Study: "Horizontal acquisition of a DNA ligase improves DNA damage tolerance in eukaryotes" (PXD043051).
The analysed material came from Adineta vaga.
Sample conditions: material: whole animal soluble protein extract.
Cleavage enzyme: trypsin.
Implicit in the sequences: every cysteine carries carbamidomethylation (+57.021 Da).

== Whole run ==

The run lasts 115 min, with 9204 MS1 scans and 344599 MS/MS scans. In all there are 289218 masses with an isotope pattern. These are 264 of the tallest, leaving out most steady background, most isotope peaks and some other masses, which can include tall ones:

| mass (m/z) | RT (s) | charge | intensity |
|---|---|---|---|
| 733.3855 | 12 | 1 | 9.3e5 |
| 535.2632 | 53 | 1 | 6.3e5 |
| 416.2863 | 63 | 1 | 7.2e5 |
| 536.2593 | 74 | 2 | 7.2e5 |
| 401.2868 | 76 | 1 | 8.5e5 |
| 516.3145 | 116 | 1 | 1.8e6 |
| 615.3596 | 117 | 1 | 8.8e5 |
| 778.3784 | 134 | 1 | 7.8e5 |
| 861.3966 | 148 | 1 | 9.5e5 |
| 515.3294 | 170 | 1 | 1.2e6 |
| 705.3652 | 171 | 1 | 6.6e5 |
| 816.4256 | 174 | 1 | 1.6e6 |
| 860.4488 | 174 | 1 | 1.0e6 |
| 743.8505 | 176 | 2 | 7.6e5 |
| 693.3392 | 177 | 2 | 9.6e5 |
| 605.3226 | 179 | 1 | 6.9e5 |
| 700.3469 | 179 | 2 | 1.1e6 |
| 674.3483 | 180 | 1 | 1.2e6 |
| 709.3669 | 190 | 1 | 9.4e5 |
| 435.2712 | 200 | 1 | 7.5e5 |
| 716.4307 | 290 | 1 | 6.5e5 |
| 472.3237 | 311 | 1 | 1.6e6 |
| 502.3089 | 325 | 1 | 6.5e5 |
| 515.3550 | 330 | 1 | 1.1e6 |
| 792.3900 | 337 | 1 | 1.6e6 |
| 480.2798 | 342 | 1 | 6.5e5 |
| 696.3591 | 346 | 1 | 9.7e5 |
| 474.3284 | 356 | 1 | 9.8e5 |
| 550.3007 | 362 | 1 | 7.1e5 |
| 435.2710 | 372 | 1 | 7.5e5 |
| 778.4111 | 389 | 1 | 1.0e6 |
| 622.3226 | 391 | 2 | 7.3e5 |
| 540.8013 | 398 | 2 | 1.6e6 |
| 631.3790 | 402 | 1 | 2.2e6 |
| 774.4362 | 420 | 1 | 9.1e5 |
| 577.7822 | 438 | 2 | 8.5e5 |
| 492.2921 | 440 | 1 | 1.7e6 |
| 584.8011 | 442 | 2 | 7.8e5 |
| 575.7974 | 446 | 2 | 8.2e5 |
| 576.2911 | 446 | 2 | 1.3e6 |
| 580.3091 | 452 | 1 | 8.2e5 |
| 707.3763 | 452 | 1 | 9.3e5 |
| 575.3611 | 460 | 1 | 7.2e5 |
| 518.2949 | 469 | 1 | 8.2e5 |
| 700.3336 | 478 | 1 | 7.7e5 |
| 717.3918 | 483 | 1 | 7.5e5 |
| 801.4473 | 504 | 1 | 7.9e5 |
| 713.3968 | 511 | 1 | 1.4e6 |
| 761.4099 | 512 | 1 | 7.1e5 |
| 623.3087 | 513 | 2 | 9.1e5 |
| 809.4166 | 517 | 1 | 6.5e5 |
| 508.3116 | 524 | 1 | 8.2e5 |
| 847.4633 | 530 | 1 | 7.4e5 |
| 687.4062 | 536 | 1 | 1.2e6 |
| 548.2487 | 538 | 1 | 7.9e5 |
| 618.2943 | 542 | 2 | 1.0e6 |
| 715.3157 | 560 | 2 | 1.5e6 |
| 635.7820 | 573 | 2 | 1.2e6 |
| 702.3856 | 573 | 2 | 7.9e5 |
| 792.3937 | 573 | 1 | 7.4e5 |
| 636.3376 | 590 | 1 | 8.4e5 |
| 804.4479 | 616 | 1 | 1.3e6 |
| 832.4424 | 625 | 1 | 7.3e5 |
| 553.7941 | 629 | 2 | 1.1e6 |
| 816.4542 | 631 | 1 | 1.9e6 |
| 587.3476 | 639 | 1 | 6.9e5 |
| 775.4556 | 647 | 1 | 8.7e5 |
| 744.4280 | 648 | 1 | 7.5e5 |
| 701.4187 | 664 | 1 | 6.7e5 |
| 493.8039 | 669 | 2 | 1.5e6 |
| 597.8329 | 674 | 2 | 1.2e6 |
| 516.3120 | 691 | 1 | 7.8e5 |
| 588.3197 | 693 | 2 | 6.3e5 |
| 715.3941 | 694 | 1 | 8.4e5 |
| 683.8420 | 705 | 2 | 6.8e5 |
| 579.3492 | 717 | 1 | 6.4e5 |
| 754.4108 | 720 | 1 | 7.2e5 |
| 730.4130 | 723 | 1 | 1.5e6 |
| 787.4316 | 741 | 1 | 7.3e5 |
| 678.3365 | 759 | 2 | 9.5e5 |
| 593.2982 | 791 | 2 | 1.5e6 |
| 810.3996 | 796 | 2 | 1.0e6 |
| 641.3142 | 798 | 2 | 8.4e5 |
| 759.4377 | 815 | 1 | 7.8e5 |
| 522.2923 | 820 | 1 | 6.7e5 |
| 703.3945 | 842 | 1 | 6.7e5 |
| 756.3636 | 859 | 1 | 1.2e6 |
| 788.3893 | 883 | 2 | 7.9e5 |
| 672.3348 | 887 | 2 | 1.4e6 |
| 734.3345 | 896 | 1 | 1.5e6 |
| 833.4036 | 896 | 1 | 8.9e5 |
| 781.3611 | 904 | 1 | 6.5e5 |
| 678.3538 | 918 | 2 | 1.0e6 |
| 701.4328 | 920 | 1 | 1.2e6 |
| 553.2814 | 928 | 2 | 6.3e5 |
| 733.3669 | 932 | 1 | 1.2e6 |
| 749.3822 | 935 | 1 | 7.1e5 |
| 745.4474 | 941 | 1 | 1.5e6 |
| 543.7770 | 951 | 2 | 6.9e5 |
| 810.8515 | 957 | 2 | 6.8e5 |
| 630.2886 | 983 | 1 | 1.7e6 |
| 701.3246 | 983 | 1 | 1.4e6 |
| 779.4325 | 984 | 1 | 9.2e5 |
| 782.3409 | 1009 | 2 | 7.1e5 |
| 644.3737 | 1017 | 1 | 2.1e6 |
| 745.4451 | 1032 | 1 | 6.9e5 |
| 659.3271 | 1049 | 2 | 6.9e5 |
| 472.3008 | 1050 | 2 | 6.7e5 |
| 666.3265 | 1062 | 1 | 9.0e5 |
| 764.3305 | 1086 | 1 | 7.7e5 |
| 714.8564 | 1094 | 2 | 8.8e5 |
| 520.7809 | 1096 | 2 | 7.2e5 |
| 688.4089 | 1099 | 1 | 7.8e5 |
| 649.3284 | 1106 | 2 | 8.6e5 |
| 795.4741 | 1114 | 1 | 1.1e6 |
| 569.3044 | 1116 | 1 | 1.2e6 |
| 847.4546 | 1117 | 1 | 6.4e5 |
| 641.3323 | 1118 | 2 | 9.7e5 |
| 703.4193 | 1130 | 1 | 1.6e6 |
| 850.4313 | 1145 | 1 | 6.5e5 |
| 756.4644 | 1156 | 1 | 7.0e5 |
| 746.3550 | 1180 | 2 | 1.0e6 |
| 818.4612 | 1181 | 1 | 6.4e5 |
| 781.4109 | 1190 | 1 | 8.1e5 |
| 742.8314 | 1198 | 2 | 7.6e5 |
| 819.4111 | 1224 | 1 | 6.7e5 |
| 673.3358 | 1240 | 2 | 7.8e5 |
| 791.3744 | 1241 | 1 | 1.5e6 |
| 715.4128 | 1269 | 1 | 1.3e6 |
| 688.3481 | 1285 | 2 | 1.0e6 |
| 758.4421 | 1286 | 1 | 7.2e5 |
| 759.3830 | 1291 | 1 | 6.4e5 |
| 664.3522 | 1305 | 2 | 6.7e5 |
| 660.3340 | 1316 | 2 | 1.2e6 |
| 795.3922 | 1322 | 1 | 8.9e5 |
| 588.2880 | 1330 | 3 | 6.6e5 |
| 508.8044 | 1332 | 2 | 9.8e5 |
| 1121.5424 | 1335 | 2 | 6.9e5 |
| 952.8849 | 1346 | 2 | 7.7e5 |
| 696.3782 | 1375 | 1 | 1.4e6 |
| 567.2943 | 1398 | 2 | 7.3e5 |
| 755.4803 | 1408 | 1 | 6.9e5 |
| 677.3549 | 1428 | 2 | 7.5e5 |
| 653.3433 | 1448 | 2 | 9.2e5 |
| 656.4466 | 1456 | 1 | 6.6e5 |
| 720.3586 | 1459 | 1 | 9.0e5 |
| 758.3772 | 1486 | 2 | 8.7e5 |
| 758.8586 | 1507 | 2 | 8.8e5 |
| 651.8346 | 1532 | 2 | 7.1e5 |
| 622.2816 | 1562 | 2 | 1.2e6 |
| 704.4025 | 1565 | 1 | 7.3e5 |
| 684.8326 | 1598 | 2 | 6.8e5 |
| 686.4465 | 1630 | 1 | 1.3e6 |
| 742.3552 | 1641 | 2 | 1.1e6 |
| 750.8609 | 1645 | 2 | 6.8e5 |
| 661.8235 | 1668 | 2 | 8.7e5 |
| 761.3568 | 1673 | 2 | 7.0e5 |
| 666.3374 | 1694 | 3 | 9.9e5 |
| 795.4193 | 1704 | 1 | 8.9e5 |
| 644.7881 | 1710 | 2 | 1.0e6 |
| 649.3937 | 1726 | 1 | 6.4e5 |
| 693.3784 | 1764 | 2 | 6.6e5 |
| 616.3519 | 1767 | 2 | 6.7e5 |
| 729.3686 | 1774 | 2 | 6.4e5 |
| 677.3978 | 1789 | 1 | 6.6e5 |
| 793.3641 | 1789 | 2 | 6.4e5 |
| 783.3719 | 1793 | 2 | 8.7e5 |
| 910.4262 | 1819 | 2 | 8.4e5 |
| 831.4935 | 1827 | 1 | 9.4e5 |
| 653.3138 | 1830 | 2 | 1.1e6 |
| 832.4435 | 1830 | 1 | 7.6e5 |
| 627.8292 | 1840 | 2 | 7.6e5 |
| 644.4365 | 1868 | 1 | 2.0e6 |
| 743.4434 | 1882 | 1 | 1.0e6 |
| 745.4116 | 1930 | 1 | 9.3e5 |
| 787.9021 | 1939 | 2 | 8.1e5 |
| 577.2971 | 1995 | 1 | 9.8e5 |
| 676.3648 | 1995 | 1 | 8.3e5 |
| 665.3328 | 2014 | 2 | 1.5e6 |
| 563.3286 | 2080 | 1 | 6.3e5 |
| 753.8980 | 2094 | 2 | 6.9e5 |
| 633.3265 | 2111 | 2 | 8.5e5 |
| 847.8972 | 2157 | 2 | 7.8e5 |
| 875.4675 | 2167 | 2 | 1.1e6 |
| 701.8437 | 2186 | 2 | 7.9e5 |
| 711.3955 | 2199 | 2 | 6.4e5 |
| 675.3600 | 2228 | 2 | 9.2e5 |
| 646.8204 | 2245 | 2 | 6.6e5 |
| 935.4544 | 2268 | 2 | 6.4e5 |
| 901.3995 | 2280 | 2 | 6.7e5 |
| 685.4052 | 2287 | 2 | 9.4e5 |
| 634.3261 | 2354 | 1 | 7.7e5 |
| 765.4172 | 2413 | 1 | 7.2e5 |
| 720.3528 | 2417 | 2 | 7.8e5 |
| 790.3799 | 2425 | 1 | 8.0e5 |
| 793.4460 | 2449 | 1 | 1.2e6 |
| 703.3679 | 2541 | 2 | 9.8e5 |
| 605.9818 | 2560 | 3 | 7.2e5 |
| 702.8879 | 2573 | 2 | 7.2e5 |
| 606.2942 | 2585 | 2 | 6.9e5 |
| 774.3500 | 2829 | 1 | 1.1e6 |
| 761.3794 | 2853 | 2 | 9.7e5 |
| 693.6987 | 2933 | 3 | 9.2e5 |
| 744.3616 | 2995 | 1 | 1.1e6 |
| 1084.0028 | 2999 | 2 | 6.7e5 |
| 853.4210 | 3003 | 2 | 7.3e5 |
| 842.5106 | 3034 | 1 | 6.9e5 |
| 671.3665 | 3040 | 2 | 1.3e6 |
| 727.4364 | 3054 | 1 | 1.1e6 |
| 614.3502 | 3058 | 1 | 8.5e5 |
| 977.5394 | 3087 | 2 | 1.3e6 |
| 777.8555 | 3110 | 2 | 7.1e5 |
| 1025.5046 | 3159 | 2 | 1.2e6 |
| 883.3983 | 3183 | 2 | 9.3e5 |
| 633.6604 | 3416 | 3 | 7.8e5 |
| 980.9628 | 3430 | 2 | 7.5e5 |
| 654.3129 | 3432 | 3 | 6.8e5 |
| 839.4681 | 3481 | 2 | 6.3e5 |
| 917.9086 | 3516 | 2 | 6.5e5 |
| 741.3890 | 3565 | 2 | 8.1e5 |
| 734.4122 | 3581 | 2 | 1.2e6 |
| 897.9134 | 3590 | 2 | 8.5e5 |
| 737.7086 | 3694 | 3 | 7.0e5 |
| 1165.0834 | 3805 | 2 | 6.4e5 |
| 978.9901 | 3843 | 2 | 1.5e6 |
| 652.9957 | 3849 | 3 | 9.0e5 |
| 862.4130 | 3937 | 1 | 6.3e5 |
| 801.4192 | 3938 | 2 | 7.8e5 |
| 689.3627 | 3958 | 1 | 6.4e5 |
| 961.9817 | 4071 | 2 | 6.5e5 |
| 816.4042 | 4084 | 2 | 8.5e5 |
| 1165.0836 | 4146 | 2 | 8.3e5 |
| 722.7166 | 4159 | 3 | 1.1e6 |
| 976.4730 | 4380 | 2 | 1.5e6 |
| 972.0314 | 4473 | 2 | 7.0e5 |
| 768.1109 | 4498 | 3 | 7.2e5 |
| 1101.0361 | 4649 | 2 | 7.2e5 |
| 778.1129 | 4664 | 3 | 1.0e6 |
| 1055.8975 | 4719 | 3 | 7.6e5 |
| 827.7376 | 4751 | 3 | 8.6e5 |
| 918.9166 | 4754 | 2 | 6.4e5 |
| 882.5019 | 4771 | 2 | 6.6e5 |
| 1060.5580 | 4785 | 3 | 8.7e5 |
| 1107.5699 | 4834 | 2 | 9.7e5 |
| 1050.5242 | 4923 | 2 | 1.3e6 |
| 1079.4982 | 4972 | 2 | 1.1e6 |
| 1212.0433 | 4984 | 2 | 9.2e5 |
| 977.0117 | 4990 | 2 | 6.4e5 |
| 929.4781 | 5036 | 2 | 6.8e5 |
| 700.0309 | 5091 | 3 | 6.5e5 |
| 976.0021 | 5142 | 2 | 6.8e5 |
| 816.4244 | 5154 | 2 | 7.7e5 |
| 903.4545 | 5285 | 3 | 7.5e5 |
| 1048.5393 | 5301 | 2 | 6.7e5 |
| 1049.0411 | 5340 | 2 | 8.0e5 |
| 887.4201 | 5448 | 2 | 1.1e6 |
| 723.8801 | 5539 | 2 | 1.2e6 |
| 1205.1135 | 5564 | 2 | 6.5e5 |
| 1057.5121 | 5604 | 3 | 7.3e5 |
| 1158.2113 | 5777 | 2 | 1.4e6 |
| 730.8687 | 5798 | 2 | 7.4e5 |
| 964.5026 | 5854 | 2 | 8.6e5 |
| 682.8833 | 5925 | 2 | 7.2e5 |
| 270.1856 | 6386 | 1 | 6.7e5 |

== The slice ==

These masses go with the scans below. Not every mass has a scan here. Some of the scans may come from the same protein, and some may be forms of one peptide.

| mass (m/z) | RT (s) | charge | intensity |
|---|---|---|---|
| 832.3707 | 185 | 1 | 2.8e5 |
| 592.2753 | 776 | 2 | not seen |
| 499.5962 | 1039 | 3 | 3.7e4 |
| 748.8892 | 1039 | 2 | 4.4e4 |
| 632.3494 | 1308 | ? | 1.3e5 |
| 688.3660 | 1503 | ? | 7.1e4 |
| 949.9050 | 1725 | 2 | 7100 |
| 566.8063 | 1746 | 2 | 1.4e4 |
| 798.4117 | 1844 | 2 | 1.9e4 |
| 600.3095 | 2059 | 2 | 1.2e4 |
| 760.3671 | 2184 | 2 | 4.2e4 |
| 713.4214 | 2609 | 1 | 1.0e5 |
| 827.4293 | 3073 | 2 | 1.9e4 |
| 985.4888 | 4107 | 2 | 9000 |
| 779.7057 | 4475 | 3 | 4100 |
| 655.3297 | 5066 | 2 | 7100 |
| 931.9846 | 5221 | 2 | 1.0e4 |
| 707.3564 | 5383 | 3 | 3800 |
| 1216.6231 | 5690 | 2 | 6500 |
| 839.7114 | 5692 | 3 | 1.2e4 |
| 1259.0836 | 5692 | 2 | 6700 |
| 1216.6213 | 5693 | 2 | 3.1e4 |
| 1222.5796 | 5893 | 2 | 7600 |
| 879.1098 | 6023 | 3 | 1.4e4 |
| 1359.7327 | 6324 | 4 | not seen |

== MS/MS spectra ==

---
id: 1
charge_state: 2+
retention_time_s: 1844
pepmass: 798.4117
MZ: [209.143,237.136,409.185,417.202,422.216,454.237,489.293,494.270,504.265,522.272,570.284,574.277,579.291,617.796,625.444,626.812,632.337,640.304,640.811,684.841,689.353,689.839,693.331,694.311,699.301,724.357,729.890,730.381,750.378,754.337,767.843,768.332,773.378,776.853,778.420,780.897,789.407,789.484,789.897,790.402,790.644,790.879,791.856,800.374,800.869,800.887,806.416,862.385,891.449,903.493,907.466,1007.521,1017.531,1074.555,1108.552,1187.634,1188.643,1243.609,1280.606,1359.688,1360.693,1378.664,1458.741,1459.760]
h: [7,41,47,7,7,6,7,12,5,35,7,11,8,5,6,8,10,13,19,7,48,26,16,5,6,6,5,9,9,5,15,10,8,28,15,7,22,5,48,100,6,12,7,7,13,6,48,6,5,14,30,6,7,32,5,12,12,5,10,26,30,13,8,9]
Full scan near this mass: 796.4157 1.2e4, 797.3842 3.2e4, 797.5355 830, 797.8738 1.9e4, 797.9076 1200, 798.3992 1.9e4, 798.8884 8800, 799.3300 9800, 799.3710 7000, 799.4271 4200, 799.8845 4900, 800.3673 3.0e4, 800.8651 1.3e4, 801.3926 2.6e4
Ion assignments: 632.337 [y7]; 689.353 [y8 +G]; 790.402 [y9 +T]; 903.493 [y10 +I]; 1017.531 [y11 +N]; 1074.555 [y12 +G]; 1187.634 [y13 +L]; 1359.688 [y15 +GD]; 1458.741 [y16 +V]; 729.890 [y16++]; 237.136 [b2 +HV]; 409.185 [b4 +GD]; 522.272 [b5 +L]; 579.291 [b6 +G]; 693.331 [b7 +N]; 806.416 [b8 +I]; 907.466 [b9 +T]; 454.237 [b9++]; 1108.552 [b12 +GGS]; 640.304 [b14++ +GN]; 1378.664 [b15 +V]; 689.839 [b15++]; 773.378 [y9-NH3]; 504.265 [b5-H2O]; 574.277 [b13-H2O++]; 209.143 [a2]; 494.270 [a5]; 778.420 [a8]; 789.407 [prec-H2O++]; 789.897 [prec-NH3++]; 1188.643 [y13 13C]; 1360.693 [y15 13C]
Peptide: HVGDLGNITGGSGNVAK, probability 0.99
Protein: Superoxide dismutase [Cu-Zn] (BJG266_LOCUS21441, A0A815W7E1, Adineta steineri)

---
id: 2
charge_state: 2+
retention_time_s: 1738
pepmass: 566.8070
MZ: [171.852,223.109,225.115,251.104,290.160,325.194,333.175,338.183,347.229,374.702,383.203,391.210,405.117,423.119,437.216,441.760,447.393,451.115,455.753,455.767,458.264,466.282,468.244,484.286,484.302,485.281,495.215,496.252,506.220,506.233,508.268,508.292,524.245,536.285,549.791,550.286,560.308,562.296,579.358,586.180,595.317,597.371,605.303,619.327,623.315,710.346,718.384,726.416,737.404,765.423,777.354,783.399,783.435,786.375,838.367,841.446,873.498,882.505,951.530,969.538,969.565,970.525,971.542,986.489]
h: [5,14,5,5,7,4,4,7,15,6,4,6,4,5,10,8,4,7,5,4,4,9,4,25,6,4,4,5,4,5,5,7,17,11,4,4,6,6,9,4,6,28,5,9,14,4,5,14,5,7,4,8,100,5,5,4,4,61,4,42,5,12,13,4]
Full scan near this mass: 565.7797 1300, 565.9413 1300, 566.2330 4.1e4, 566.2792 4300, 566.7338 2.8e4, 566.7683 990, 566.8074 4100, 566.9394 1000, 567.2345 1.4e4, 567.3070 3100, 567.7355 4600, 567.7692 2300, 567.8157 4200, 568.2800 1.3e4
Ion assignments: 347.229 [y3 +SLK]; 484.286 [y4 +H]; 597.371 [y5 +L]; 726.416 [y6 +E]; 783.435 [y7 +G]; 882.505 [y8 +V]; 441.760 [y8++]; 969.538 [y9 +S]; 485.281 [y9++]; 251.104 [b2 +YS]; 786.375 [b7]; 437.216 [b8++ +S]; 986.489 [b9 +L]; 466.282 [y4-H2O]; 579.358 [y5-H2O]; 765.423 [y7-H2O]; 951.530 [y9-H2O]; 223.109 [a2]; 338.183 [int(LHS)]
Peptide: YSVGELHSLK, probability 0.99
Protein: Paramyosin (EDS130_LOCUS14933, A0A814GX63, Adineta ricciae)

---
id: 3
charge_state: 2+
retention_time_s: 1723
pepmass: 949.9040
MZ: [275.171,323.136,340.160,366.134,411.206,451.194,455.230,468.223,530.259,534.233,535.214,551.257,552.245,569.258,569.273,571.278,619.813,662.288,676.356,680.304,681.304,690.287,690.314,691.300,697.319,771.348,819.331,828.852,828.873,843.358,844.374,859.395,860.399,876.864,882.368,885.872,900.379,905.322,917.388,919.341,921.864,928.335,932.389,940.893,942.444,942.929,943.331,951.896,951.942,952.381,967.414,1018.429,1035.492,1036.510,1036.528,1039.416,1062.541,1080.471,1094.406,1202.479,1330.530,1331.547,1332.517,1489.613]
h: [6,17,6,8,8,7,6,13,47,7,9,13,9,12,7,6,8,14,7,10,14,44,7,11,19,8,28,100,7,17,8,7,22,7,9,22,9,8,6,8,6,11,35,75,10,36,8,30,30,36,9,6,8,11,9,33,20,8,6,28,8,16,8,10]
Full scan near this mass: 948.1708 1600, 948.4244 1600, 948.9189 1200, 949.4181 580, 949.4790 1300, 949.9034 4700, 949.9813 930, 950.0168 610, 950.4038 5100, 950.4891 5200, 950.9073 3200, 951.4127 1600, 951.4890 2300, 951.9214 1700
Ion assignments: 530.259 [y4]; 690.287 [y5 +C]; 819.331 [y6 +E]; 1039.416 [y8 +GY]; 1202.479 [y9 +Y]; 697.319 [b7]; 860.399 [b8 +Y]; 1080.471 [b10 +GY]; 771.348 [y13-H2O++]; 828.852 [y14-NH3++]; 885.872 [y15-NH3++]; 680.304 [b7-NH3]; 843.358 [b8-NH3]; 900.379 [b9-NH3]; 940.893 [prec-H2O++]
Peptide: (pyro)-QNNAGTKYGYECPEER, probability 0.90
Protein: Self-marker protein (EDS130_LOCUS38423, A0A814GNS0, Adineta ricciae)

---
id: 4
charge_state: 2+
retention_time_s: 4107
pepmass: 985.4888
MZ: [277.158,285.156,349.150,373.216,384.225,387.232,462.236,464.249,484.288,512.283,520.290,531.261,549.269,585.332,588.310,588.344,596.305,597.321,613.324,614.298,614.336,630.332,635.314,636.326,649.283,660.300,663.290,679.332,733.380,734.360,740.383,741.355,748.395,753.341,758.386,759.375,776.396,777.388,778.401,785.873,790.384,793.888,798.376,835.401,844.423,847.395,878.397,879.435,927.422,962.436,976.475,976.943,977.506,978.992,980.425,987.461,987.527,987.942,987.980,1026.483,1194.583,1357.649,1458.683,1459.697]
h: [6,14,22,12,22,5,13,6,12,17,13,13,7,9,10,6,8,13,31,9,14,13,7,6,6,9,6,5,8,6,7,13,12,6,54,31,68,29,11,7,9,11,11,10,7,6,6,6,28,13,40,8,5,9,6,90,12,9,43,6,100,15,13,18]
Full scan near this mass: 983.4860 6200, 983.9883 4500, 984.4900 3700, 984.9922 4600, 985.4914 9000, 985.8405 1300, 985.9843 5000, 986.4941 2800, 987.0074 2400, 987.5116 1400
Ion assignments: 373.216 [y3 +TPR]; 520.290 [y4 +F]; 635.314 [y5 +D]; 798.376 [y6 +Y]; 927.422 [y7 +E]; 1026.483 [y8 +V]; 549.269 [y9++ +A]; 1194.583 [y10 +P]; 1357.649 [y11 +Y]; 679.332 [y11++]; 1458.683 [y12 +T]; 793.888 [y13++ +Q]; 285.156 [b3 +GNI]; 384.225 [b4 +V]; 512.283 [b5 +Q]; 613.324 [b6 +T]; 776.396 [b7 +Y]; 596.305 [b6-NH3]; 758.386 [b7-H2O]; 759.375 [b7-NH3]; 484.288 [a5]; 585.332 [a6]; 748.395 [a7]; 976.475 [prec-H2O++]; 1459.697 [y12 13C]
Peptide: GNIVQTYPAVEYDFTPR, probability 0.99
Protein: Self-marker protein (EDS130_LOCUS38423, A0A814GNS0, Adineta ricciae)

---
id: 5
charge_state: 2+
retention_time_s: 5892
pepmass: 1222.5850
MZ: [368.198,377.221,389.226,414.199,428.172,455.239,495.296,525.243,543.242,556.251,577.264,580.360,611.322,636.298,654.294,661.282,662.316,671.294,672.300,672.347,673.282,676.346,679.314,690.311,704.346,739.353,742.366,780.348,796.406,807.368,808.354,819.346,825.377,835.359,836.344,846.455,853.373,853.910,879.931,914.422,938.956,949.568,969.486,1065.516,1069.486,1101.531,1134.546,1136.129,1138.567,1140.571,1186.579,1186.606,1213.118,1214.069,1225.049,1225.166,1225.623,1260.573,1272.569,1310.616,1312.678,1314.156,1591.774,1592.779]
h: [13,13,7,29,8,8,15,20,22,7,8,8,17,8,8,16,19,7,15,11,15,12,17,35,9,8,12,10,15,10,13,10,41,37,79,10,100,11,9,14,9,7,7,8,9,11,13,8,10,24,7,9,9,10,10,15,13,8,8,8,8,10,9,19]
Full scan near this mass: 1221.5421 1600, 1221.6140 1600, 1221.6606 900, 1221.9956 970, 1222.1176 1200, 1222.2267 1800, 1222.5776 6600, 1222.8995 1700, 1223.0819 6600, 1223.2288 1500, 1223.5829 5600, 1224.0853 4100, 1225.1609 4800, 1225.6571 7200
Ion assignments: 377.221 [y3 +MVK]; 611.322 [y5 +SF]; 742.366 [y6 +M]; 1138.567 [y10]; 1310.616 [y12 +GD]; 1591.774 [y15 +PLA]; 796.406 [y15++]; 414.199 [b4]; 543.242 [b5 +E]; 690.311 [b6 +F]; 853.373 [b7 +Y]; 1134.546 [b10 +PLA]; 739.353 [y14-NH3++]; 672.300 [b6-H2O]; 673.282 [b6-NH3]; 835.359 [b7-H2O]; 836.344 [b7-NH3]; 662.316 [a6]; 825.377 [a7]; 1214.069 [prec-NH3++]
Peptide: ENGIEFYPLAGDPADLMSFMVK, probability 0.90
Protein: Glycosyltransferase family 28 N-terminal domain-containing protein (JYZ213_LOCUS34108, A0A815G3P5, Adineta steineri)

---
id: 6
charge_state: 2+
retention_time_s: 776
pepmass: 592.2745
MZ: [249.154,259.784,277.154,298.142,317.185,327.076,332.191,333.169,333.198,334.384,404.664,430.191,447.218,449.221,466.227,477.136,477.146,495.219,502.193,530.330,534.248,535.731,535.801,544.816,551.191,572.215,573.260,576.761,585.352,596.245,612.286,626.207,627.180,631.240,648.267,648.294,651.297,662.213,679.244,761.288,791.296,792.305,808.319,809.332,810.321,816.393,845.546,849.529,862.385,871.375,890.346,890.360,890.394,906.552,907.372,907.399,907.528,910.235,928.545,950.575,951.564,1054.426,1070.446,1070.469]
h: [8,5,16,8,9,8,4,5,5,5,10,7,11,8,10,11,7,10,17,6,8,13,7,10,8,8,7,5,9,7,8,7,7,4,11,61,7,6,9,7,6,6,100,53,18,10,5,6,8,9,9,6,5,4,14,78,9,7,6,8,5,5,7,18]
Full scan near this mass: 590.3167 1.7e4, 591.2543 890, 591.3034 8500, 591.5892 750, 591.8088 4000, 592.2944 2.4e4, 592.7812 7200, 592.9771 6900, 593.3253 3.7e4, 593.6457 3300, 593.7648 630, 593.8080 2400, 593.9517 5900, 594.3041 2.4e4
Ion assignments: 332.191 [y3 +GQK]; 447.218 [y4 +D]; 534.248 [y5 +S]; 648.294 [y7 +GG]; 808.319 [y8 +C]; 404.664 [y8++]; 907.399 [y9 +V]; 1070.446 [y10 +Y]; 535.731 [y10++]; 277.154 [b2 +IY]; 430.191 [y4-NH3]; 573.260 [y6-H2O]; 791.296 [y8-NH3]; 890.360 [y9-NH3]
Peptide: IYVCGGSDGQK, probability 0.99
Protein: BTB domain-containing protein (EDS130_LOCUS25122, A0A813ZE15, Adineta ricciae)

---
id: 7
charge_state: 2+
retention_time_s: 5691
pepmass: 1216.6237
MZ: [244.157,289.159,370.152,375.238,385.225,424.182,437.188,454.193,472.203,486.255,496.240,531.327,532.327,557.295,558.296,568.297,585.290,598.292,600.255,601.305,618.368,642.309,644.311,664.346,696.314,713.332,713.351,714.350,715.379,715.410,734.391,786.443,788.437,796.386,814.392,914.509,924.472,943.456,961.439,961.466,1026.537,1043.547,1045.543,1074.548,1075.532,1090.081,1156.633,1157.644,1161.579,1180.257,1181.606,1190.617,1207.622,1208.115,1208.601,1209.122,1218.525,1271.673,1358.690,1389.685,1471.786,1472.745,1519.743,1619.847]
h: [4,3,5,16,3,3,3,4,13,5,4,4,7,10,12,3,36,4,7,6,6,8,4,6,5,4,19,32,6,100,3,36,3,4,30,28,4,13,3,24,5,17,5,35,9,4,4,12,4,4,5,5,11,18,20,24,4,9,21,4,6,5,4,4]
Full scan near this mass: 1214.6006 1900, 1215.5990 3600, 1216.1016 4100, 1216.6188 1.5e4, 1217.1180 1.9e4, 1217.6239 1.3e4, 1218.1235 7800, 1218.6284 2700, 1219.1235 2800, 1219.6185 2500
Ion assignments: nothing assigned
Peptide: unassigned

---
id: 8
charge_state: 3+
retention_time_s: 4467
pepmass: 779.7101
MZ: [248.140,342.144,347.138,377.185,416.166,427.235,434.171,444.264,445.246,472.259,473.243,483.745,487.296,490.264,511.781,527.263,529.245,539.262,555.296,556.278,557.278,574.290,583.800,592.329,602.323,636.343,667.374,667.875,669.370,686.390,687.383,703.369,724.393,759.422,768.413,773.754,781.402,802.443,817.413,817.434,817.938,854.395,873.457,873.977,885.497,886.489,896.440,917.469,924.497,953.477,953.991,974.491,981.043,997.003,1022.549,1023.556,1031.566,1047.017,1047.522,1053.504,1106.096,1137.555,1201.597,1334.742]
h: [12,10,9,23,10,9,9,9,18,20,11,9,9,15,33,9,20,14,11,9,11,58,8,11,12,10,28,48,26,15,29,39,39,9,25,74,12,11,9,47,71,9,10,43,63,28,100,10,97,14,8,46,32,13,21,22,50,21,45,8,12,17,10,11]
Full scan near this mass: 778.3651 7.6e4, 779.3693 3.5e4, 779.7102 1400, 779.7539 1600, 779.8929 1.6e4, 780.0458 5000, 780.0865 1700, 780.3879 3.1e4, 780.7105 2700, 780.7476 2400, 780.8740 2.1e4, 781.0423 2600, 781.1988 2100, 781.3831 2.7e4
Ion assignments: 487.296 [y4]; 602.323 [y5 +D]; 703.369 [y6 +T]; 802.443 [y7 +V]; 917.469 [y8 +D]; 974.491 [y9 +G]; 1137.555 [y10 +Y]; 636.343 [b7]; 483.745 [b10++ +GCL]; 1053.504 [b11 +S]; 527.263 [b11++]
Peptide: GIGHASIGCLSFYGDVTDALQR, probability 0.90
Protein: Glycosyltransferase family 28 N-terminal domain-containing protein (JYZ213_LOCUS34108, A0A815G3P5, Adineta steineri)

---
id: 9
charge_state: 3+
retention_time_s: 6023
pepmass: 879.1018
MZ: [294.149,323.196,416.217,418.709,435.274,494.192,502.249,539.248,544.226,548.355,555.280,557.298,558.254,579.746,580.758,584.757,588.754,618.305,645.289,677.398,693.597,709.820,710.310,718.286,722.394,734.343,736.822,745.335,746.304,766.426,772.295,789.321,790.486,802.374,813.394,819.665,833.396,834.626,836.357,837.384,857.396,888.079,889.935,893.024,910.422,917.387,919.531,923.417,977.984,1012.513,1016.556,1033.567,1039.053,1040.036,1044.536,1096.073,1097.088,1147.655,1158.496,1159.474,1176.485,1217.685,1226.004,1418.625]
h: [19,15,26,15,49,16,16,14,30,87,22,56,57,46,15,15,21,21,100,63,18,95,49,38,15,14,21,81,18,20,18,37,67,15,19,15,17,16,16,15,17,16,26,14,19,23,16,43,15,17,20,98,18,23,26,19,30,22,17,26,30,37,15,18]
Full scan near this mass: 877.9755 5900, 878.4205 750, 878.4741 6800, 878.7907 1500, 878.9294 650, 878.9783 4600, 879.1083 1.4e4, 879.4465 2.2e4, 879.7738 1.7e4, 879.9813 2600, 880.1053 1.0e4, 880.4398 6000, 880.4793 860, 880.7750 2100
Ion assignments: nothing assigned
Peptide: unidentified

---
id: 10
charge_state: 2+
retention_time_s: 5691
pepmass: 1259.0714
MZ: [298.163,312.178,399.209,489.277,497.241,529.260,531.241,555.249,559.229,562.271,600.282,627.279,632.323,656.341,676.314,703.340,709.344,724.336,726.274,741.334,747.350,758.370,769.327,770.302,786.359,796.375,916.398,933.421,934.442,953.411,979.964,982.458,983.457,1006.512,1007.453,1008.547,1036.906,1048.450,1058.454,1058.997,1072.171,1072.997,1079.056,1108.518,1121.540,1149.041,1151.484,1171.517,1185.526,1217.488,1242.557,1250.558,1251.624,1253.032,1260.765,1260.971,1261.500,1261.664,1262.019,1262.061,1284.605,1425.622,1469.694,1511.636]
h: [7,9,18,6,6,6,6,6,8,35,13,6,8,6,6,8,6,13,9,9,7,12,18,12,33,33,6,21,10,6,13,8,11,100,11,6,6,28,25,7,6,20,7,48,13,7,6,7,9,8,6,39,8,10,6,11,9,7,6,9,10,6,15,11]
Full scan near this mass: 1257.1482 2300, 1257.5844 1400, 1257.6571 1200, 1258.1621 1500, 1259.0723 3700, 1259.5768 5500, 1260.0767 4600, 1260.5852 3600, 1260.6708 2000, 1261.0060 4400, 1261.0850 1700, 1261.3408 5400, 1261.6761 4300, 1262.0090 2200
Ion assignments: 312.178 [y2 +HR]; 399.209 [y3 +S]; 562.271 [y4 +Y]; 709.344 [y5 +F]; 796.375 [y6 +S]; 1006.512 [y8 +PI]; 1121.540 [y9 +D]; 1284.605 [y10 +Y]; 1469.694 [y12 +GQ]; 979.964 [y16++]; 1072.997 [y17++ +W]; 1108.518 [y18++ +A]; 559.229 [b4]; 786.359 [b6 +NL]; 933.421 [b7 +F]; 1048.450 [b8 +D]; 1511.636 [b12]; 769.327 [b6-NH3]; 916.398 [b7-NH3]; 1250.558 [prec-NH3++]
Peptide: WDAWNLFDGQYDPISFYSHR, probability 0.99
Protein: Alpha-L-fucosidase (EDS130_LOCUS39495, A0A815K9J9, Adineta ricciae)

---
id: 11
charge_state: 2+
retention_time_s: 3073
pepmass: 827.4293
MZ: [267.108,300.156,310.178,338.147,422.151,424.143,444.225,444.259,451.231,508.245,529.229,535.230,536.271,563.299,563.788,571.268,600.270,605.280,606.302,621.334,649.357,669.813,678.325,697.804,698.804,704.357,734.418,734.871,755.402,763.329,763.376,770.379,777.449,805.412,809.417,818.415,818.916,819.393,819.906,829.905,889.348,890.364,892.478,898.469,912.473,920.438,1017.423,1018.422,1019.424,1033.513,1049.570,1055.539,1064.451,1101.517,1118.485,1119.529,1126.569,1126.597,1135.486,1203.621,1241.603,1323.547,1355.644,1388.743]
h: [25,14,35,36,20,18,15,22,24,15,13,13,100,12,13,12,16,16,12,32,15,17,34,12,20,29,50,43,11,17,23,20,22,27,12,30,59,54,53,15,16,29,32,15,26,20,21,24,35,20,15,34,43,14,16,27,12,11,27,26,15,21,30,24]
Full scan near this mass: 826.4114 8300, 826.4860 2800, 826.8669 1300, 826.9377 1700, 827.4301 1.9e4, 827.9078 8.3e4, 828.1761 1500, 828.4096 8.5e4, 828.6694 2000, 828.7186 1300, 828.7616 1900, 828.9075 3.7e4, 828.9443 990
Ion assignments: 605.280 [y5]; 704.357 [y6 +V]; 805.412 [y7 +T]; 920.438 [y8 +D]; 1033.513 [y9 +L]; 1203.621 [y11 +GL]; 267.108 [b2 +HE]; 338.147 [b3 +A]; 451.231 [b4 +L]; 508.245 [b5 +G]; 621.334 [b6 +L]; 734.418 [b7 +L]; 1049.570 [b10 +DTV]; 818.415 [prec-H2O++]; 818.916 [prec-NH3++]
Peptide: HEALGLLDTVENNTK, probability 0.99
Protein: Nucleolar protein 12 (EDS130_LOCUS18655, A0A814M8Q4, Adineta ricciae)
Probable second peptide in the scan: DAINDAYDKLPEYK (2+), giving 300.156 [b3]; 310.178 [y2]; 536.271 [y4]; 649.357 [y5]; 763.329 [b7]; 777.449 [y6]; 892.478 [y7]; 1055.539 [y8]; 1119.529 [b10]; 1241.603 [y10]; 1355.644 [y11]

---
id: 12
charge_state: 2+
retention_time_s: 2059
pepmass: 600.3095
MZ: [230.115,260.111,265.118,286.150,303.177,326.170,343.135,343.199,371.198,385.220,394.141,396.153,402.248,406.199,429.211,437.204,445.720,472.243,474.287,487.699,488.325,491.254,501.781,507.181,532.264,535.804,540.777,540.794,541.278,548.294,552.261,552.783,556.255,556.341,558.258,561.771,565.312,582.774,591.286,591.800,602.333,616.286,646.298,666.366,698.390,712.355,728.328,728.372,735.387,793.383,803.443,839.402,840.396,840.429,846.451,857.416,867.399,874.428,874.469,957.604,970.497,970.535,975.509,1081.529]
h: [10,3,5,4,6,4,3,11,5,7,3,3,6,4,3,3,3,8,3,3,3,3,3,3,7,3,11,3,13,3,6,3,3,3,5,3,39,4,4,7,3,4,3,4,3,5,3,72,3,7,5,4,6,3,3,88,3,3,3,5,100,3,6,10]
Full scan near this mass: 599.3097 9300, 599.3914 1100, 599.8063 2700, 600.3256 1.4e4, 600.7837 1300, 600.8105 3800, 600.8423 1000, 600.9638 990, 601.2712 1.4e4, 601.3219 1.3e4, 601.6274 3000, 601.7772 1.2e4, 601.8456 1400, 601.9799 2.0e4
Ion assignments: 303.177 [y2 +QR]; 402.248 [y3 +V]; 565.312 [y4 +Y]; 728.372 [y5 +Y]; 857.416 [y6 +E]; 429.211 [y6++]; 970.497 [y7 +L]; 230.115 [b2 +TQ]; 343.199 [b3 +L]; 472.243 [b4 +E]; 286.150 [y2-NH3]; 385.220 [y3-NH3]; 839.402 [y6-H2O]; 840.396 [y6-NH3]; 1081.529 [y8-NH3]; 540.777 [y8-H2O++]; 541.278 [y8-NH3++]; 326.170 [b3-NH3]; 591.800 [prec-NH3++]; 406.199 [int(LEY)]
Peptide: TQLEYYVQR, probability 0.99
Protein: Rho GDP-dissociation inhibitor (EDS130_LOCUS2426, A0A813PI36, Adineta ricciae)

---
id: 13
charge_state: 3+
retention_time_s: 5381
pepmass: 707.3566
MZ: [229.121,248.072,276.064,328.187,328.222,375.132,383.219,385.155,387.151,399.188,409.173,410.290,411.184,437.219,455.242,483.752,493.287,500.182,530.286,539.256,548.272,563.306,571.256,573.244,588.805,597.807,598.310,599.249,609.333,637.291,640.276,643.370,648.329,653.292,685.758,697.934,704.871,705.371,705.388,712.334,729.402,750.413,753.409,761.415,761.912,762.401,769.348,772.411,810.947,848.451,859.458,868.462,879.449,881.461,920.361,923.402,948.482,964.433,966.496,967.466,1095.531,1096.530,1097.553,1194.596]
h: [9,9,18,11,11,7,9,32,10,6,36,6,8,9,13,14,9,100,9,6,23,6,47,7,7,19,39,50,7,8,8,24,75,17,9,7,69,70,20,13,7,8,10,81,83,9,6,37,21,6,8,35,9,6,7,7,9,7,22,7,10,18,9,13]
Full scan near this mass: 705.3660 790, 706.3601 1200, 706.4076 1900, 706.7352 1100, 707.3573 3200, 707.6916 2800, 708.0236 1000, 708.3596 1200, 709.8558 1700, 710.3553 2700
Ion assignments: 383.219 [y3 +AHR]; 530.286 [y4 +F]; 643.370 [y5 +L]; 772.411 [y6 +E]; 455.242 [y7++ +H]; 966.496 [y8 +G]; 483.752 [y8++]; 1095.531 [y9 +E]; 548.272 [y9++]; 1194.596 [y10 +V]; 597.807 [y10++]; 648.329 [y11++ +T]; 704.871 [y12++ +L]; 761.415 [y13++ +I]; 810.947 [y14++ +V]; 868.462 [y15++ +D]; 948.482 [y16++ +C]; 385.155 [b3 +(pyro)-QLC]; 500.182 [b4 +D]; 599.249 [b5 +V]; 712.334 [b6 +I]; 588.805 [y10-H2O++]; 859.458 [y15-H2O++]; 571.256 [a5]; 229.121 [int(VE)]; 248.072 [int(CD-CO)]; 276.064 [int(CD)]; 328.187 [int(DVI)]; 328.222 [int(ILT)]; 375.132 [int(CDV)]; 705.371 [y12++ 13C]; 761.912 [y13++ 13C]
Peptide: (pyro)-QLCDVILTVEGHELFAHR, probability 0.99
Protein: BTB domain-containing protein (EDS130_LOCUS25122, A0A813ZE15, Adineta ricciae)

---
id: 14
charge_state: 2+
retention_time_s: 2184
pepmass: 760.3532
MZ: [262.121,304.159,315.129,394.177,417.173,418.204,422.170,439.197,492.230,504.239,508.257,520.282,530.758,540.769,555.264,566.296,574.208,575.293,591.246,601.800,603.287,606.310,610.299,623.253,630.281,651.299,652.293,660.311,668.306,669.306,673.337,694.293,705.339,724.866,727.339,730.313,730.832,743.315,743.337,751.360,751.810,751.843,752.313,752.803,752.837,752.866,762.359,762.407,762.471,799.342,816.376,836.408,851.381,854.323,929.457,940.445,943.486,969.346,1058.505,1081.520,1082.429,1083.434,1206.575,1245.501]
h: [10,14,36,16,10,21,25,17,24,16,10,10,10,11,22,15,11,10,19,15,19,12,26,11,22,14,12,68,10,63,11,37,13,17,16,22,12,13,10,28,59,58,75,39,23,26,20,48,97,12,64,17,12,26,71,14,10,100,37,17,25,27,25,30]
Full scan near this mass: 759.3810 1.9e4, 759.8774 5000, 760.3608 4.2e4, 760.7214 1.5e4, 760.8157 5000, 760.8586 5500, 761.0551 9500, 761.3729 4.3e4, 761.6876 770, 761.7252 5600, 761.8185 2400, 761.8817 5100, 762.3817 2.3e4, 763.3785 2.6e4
Ion assignments: 304.159 [y2 +ER]; 418.204 [y3 +N]; 555.264 [y4 +H]; 669.306 [y5 +N]; 816.376 [y6 +F]; 929.457 [y7 +L]; 1058.505 [y8 +E]; 603.287 [y9++ +F]; 660.311 [y10++ +N]; 315.129 [b3 +AEN]; 591.246 [b5 +FE]; 851.381 [b7 +LF]; 651.299 [y5-H2O]; 799.342 [y6-NH3]; 574.208 [b5-NH3]; 751.843 [prec-NH3++]
Peptide: AENFELFNHNER, probability 0.99
Protein: Paramyosin (EDS130_LOCUS14933, A0A814GX63, Adineta ricciae)

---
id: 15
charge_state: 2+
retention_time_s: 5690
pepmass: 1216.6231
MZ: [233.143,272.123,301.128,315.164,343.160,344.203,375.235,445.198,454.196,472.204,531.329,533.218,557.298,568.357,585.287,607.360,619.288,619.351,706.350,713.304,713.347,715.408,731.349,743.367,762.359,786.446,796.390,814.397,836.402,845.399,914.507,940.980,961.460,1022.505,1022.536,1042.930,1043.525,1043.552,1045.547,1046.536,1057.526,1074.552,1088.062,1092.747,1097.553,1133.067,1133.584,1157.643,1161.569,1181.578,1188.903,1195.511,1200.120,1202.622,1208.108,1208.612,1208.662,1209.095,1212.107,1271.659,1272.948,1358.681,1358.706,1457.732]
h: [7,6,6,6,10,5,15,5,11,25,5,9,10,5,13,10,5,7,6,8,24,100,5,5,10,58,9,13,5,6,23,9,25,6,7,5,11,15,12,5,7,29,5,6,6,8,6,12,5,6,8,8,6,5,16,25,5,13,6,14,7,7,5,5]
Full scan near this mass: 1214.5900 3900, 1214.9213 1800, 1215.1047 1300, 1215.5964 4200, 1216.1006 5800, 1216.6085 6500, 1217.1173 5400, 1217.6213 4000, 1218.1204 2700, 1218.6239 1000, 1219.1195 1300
Ion assignments: nothing assigned
Peptide: not identified

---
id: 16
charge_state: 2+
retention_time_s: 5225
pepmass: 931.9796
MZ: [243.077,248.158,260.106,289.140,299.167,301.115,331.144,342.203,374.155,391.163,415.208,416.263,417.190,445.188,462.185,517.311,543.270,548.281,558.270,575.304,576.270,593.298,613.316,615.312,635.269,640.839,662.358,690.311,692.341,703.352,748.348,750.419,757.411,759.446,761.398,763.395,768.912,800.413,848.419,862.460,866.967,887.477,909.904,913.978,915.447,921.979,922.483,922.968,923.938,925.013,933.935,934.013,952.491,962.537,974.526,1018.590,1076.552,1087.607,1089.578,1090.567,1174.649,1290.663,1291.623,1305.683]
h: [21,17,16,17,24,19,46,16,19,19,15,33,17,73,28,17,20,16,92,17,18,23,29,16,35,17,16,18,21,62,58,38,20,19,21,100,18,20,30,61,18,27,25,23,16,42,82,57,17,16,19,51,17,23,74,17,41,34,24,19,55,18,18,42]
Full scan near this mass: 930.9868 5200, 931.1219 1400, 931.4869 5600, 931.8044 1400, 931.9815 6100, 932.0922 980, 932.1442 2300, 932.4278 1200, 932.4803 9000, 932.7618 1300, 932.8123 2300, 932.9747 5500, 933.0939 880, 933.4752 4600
Ion assignments: 416.263 [y3 +QLR]; 517.311 [y4 +T]; 974.526 [y8]; 1087.607 [y9 +L]; 1174.649 [y10 +S]; 1305.683 [y11 +M]; 260.106 [b2 +MQ]; 374.155 [b3 +N]; 445.188 [b4 +A]; 558.270 [b5 +L]; 243.077 [b2-NH3]; 417.190 [a4]; 922.968 [prec-H2O++]
Peptide: MQNALMSLTDQLTQLR, probability 0.99
Protein: Paramyosin (EDS130_LOCUS14933, A0A814GX63, Adineta ricciae)
Probable second peptide in the scan: AVCMLSNTTAIAEAWAR (2+), giving 331.144 [b3]; 462.185 [b4]; 703.352 [y6]; 887.477 [y8]

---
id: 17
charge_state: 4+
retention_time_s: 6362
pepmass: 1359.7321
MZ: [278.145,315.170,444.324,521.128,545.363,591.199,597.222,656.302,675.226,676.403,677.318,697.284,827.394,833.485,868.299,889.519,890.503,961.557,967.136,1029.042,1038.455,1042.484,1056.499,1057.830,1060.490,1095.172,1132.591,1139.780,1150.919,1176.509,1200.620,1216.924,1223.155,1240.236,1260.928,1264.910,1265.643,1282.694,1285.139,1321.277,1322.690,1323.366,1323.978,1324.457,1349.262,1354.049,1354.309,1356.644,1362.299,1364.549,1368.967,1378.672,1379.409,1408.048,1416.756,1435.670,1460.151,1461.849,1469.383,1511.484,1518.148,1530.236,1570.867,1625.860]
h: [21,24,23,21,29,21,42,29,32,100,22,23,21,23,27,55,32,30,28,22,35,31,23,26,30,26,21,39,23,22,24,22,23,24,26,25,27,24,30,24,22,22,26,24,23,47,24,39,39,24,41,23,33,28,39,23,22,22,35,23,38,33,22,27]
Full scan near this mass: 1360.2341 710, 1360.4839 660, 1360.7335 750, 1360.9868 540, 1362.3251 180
Ion assignments: nothing assigned
Peptide: not identified

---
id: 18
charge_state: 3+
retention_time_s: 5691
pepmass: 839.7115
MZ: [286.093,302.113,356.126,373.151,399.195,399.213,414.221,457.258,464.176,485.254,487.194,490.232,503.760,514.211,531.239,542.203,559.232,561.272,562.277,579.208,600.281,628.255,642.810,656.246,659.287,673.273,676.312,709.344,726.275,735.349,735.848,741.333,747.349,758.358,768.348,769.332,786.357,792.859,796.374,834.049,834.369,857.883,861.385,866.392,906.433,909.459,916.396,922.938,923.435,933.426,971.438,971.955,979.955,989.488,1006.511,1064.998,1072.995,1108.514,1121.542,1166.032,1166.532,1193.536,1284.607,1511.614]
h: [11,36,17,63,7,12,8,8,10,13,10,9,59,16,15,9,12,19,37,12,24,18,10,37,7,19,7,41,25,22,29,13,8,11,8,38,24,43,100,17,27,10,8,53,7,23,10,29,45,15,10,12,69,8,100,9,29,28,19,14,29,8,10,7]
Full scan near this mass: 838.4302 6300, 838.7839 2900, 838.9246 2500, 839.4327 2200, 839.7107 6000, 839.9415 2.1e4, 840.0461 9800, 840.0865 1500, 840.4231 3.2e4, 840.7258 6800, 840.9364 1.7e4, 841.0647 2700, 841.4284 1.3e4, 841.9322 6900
Same neutral mass as scan 10, at another charge and at about the same time. Shared peaks include scan 10's y5, y6, y8, y9, y10, y16++, y17++ and y18++.
Ion assignments: 399.213 [y3 +SHR]; 562.277 [y4 +Y]; 709.344 [y5 +F]; 796.374 [y6 +S]; 909.459 [y7 +I]; 1006.511 [y8 +P]; 503.760 [y8++]; 1121.542 [y9 +D]; 561.272 [y9++]; 1284.607 [y10 +Y]; 642.810 [y10++]; 735.349 [y12++ +GQ]; 792.859 [y13++ +D]; 866.392 [y14++ +F]; 922.938 [y15++ +L]; 979.955 [y16++ +N]; 1072.995 [y17++ +W]; 1108.514 [y18++ +A]; 1166.032 [y19++ +D]; 302.113 [b2 +WD]; 373.151 [b3 +A]; 559.232 [b4 +W]; 673.273 [b5 +N]; 786.357 [b6 +L]; 933.426 [b7 +F]; 1511.614 [b12]; 989.488 [y8-NH3]; 857.883 [y14-NH3++]; 971.438 [y16-NH3++]; 656.246 [b5-NH3]; 768.348 [b6-H2O]; 769.332 [b6-NH3]; 916.396 [b7-NH3]; 531.239 [a4]; 758.358 [a6]; 834.049 [prec-NH3+++]; 464.176 [int(DGQY)]; 485.254 [int(AWNL)]; 487.194 [int(DAWN)]; 490.232 [int(NLFD)]; 735.848 [y12++ 13C]; 923.435 [y15++ 13C]; 1166.532 [y19++ 13C]
Peptide: WDAWNLFDGQYDPISFYSHR, probability 0.99
Protein: Alpha-L-fucosidase (EDS130_LOCUS39495, A0A815K9J9, Adineta ricciae)

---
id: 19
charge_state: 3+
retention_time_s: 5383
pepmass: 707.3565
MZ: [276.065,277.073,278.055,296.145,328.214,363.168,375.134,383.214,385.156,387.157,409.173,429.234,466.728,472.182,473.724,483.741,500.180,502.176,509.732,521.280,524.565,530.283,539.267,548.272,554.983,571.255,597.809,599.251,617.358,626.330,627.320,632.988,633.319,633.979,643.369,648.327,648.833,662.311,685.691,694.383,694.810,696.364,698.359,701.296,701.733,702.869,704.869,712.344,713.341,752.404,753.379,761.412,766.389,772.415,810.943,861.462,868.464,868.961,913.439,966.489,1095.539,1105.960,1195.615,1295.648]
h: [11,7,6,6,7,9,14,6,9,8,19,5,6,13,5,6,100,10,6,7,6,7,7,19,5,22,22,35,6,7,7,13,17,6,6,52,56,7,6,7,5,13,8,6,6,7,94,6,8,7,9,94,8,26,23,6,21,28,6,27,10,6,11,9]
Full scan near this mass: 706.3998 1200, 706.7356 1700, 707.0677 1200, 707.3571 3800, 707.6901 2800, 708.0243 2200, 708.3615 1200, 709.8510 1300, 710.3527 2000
The same precursor as scan 13 and at about the same time. The peaks in common include scan 13's y9, y9++, y10++, y11++, y12++, y13++, y14++ and y15++.
Ion assignments: 383.214 [y3 +AHR]; 530.283 [y4 +F]; 643.369 [y5 +L]; 772.415 [y6 +E]; 966.489 [y8 +GH]; 483.741 [y8++]; 1095.539 [y9 +E]; 548.272 [y9++]; 597.809 [y10++ +V]; 1295.648 [y11 +T]; 648.327 [y11++]; 704.869 [y12++ +L]; 761.412 [y13++ +I]; 810.943 [y14++ +V]; 868.464 [y15++ +D]; 385.156 [b3 +(pyro)-QLC]; 500.180 [b4 +D]; 599.251 [b5 +V]; 712.344 [b6 +I]; 626.330 [y5-NH3]; 539.267 [y9-H2O++]; 696.364 [y12-NH3++]; 752.404 [y13-H2O++]; 571.255 [a5]; 276.065 [int(CD)]; 375.134 [int(CDV)]; 648.833 [y11++ 13C]; 868.961 [y15++ 13C]
Peptide: (pyro)-QLCDVILTVEGHELFAHR, probability 0.99
Protein: BTB domain-containing protein (EDS130_LOCUS25122, A0A813ZE15, Adineta ricciae)

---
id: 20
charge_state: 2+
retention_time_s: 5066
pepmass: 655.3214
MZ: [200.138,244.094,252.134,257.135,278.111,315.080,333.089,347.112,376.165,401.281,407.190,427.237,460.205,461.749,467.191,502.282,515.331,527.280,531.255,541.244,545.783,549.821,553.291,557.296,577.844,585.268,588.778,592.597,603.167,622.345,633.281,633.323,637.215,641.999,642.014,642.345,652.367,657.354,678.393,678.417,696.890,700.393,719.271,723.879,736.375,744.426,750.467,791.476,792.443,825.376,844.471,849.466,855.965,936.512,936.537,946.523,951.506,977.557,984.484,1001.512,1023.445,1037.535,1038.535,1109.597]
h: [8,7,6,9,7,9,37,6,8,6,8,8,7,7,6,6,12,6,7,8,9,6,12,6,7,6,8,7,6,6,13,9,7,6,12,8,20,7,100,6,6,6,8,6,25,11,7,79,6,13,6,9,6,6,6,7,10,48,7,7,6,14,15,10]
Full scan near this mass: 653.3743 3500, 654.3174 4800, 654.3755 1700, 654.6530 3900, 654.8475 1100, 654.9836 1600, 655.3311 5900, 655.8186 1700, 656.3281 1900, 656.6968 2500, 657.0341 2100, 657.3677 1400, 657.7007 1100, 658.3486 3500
Ion assignments: 401.281 [y3 +LIR]; 515.331 [y4 +N]; 678.393 [y5 +Y]; 791.476 [y6 +L]; 977.557 [y7 +W]; 333.089 [b3 +DGC]; 315.080 [b3-H2O]; 460.205 [int(CWL)]
Peptide: DGCWLYNLIR, probability 0.99
Protein: DNA polymerase eta (EDS130_LOCUS1128, A0A813N5Y1, Adineta ricciae)

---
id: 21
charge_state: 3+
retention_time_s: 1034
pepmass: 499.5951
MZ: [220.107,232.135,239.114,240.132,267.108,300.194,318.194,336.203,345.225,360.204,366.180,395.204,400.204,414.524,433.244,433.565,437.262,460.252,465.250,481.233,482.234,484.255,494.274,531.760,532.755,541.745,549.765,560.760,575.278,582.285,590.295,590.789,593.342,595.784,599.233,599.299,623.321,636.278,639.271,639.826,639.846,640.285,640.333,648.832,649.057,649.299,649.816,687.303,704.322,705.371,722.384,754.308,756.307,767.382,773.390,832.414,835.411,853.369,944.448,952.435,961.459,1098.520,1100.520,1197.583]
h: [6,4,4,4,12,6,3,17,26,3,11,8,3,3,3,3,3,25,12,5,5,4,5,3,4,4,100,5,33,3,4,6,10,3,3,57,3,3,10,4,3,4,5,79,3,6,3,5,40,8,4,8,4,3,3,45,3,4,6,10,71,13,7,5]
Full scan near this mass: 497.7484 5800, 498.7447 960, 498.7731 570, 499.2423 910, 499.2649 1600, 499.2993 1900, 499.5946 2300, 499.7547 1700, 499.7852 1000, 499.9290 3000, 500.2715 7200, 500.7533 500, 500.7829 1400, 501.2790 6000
Ion assignments: 345.225 [y3 +LGR]; 460.252 [y4 +D]; 575.278 [y5 +D]; 704.322 [y6 +E]; 832.414 [y7 +K]; 961.459 [y8 +E]; 481.233 [y8++]; 1098.520 [y9 +H]; 549.765 [y9++]; 1197.583 [y10 +V]; 599.299 [y10++]; 648.832 [y11++ +V]; 705.371 [y12++ +I]; 300.194 [b3 +SIV]; 687.303 [y6-NH3]; 590.295 [y10-H2O++]; 590.789 [y10-NH3++]; 639.826 [y11-H2O++]; 239.114 [int(HE-CO)]; 267.108 [int(HE)]; 336.203 [int(VVH)]; 366.180 [int(VHE)]; 395.204 [int(HEK)]; 494.274 [int(VHEK)]; 640.333 [y11-H2O++ 13C]
Peptide: SIVVHEKEDDLGR, probability 0.99
Protein: Superoxide dismutase [Cu-Zn] (BJG266_LOCUS21441, A0A815W7E1, Adineta steineri)

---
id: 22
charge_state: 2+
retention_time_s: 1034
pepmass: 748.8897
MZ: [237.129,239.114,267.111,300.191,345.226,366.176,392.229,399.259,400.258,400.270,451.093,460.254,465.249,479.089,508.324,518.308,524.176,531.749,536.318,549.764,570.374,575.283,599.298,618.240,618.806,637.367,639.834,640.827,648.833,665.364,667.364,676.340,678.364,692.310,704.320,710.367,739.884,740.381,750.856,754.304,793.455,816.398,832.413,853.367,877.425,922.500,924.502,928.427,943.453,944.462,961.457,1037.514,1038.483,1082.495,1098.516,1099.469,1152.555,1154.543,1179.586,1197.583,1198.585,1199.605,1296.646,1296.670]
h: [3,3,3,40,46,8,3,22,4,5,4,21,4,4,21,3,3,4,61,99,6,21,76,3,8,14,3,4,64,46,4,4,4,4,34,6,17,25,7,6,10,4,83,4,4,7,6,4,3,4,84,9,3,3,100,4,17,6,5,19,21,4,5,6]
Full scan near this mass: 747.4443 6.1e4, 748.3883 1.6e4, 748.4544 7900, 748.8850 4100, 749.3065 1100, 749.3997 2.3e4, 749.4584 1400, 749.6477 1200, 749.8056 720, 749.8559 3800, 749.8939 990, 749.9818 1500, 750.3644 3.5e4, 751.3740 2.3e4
Same neutral mass as scan 21, at another charge and at about the same time. Shared peaks include scan 21's y6, y7, y8, y9, y9++, y10, y10++ and y11++.
Ion assignments: 345.226 [y3 +LGR]; 460.254 [y4 +D]; 575.283 [y5 +D]; 704.320 [y6 +E]; 832.413 [y7 +K]; 961.457 [y8 +E]; 1098.516 [y9 +H]; 549.764 [y9++]; 1197.583 [y10 +V]; 599.298 [y10++]; 1296.646 [y11 +V]; 648.833 [y11++]; 300.191 [b3 +SIV]; 399.259 [b4 +V]; 536.318 [b5 +H]; 665.364 [b6 +E]; 793.455 [b7 +K]; 922.500 [b8 +E]; 1037.514 [b9 +D]; 1152.555 [b10 +D]; 943.453 [y8-H2O]; 1179.586 [y10-H2O]; 639.834 [y11-H2O++]; 518.308 [b5-H2O]; 508.324 [a5]; 637.367 [a6]; 739.884 [prec-H2O++]; 740.381 [prec-NH3++]; 239.114 [int(HE-CO)]; 267.111 [int(HE)]; 366.176 [int(VHE)]; 465.249 [int(VVHE)]; 1198.585 [y10 13C]
Peptide: SIVVHEKEDDLGR, probability 0.99
Protein: Superoxide dismutase [Cu-Zn] (BJG266_LOCUS21441, A0A815W7E1, Adineta steineri)

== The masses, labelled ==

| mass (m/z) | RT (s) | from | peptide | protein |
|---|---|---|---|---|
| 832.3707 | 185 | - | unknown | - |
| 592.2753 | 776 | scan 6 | IYVCGGSDGQK | BTB domain-containing protein (A0A813ZE15) |
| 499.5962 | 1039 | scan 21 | SIVVHEKEDDLGR | Superoxide dismutase [Cu-Zn] (A0A815W7E1) |
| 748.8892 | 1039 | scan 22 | SIVVHEKEDDLGR | Superoxide dismutase [Cu-Zn] (A0A815W7E1) |
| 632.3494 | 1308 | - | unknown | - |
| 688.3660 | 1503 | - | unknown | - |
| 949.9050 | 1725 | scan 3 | (pyro)-QNNAGTKYGYECPEER | Self-marker protein (A0A814GNS0) |
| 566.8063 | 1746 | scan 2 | YSVGELHSLK | Paramyosin (A0A814GX63) |
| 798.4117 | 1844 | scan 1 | HVGDLGNITGGSGNVAK | Superoxide dismutase [Cu-Zn] (A0A815W7E1) |
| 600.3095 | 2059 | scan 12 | TQLEYYVQR | Rho GDP-dissociation inhibitor (A0A813PI36) |
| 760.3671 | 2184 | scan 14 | AENFELFNHNER | Paramyosin (A0A814GX63) |
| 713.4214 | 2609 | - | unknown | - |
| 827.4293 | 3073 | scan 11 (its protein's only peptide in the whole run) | HEALGLLDTVENNTK | Nucleolar protein 12 (A0A814M8Q4) (rests on one peptide) |
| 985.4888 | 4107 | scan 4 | GNIVQTYPAVEYDFTPR | Self-marker protein (A0A814GNS0) |
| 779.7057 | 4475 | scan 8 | GIGHASIGCLSFYGDVTDALQR | Glycosyltransferase family 28 N-terminal domain-containing protein (A0A815G3P5) |
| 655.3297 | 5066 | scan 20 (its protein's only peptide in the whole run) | DGCWLYNLIR | DNA polymerase eta (A0A813N5Y1) (rests on one peptide) |
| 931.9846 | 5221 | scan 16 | MQNALMSLTDQLTQLR | Paramyosin (A0A814GX63) |
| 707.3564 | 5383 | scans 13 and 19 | (pyro)-QLCDVILTVEGHELFAHR | BTB domain-containing protein (A0A813ZE15) |
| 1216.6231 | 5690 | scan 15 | unknown | - |
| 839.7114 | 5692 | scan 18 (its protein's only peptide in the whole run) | WDAWNLFDGQYDPISFYSHR | Alpha-L-fucosidase (A0A815K9J9) (rests on one peptide) |
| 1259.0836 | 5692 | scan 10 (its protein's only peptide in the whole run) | WDAWNLFDGQYDPISFYSHR | Alpha-L-fucosidase (A0A815K9J9) (rests on one peptide) |
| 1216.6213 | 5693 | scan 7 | unknown | - |
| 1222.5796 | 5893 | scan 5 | ENGIEFYPLAGDPADLMSFMVK | Glycosyltransferase family 28 N-terminal domain-containing protein (A0A815G3P5) |
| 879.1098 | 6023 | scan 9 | unknown | - |
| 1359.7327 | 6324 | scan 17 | unknown | - |

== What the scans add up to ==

- Scans 1, 21 and 22: 2 peptides of Superoxide dismutase [Cu-Zn] (BJG266_LOCUS21441, A0A815W7E1, Adineta steineri). These scans cover residues 103-119 and 139-151 of its 177 residues.
- Scans 2, 14 and 16: 3 peptides of Paramyosin (EDS130_LOCUS14933, A0A814GX63, Adineta ricciae). These scans cover residues 402-413, 513-522 and 715-730 of its 835 residues.
- Scans 3 and 4: 2 peptides of Self-marker protein (EDS130_LOCUS38423, A0A814GNS0, Adineta ricciae). These scans cover residues 203-218 and 462-478 of its 644 residues.
- Scans 5 and 8: 2 peptides of Glycosyltransferase family 28 N-terminal domain-containing protein (JYZ213_LOCUS34108, A0A815G3P5, Adineta steineri). These scans cover residues 290-311 and 781-802 of its 993 residues.
- Scans 6, 13 and 19: 2 peptides of BTB domain-containing protein (EDS130_LOCUS25122, A0A813ZE15, Adineta ricciae). These scans cover residues 51-68 and 461-471 of its 687 residues.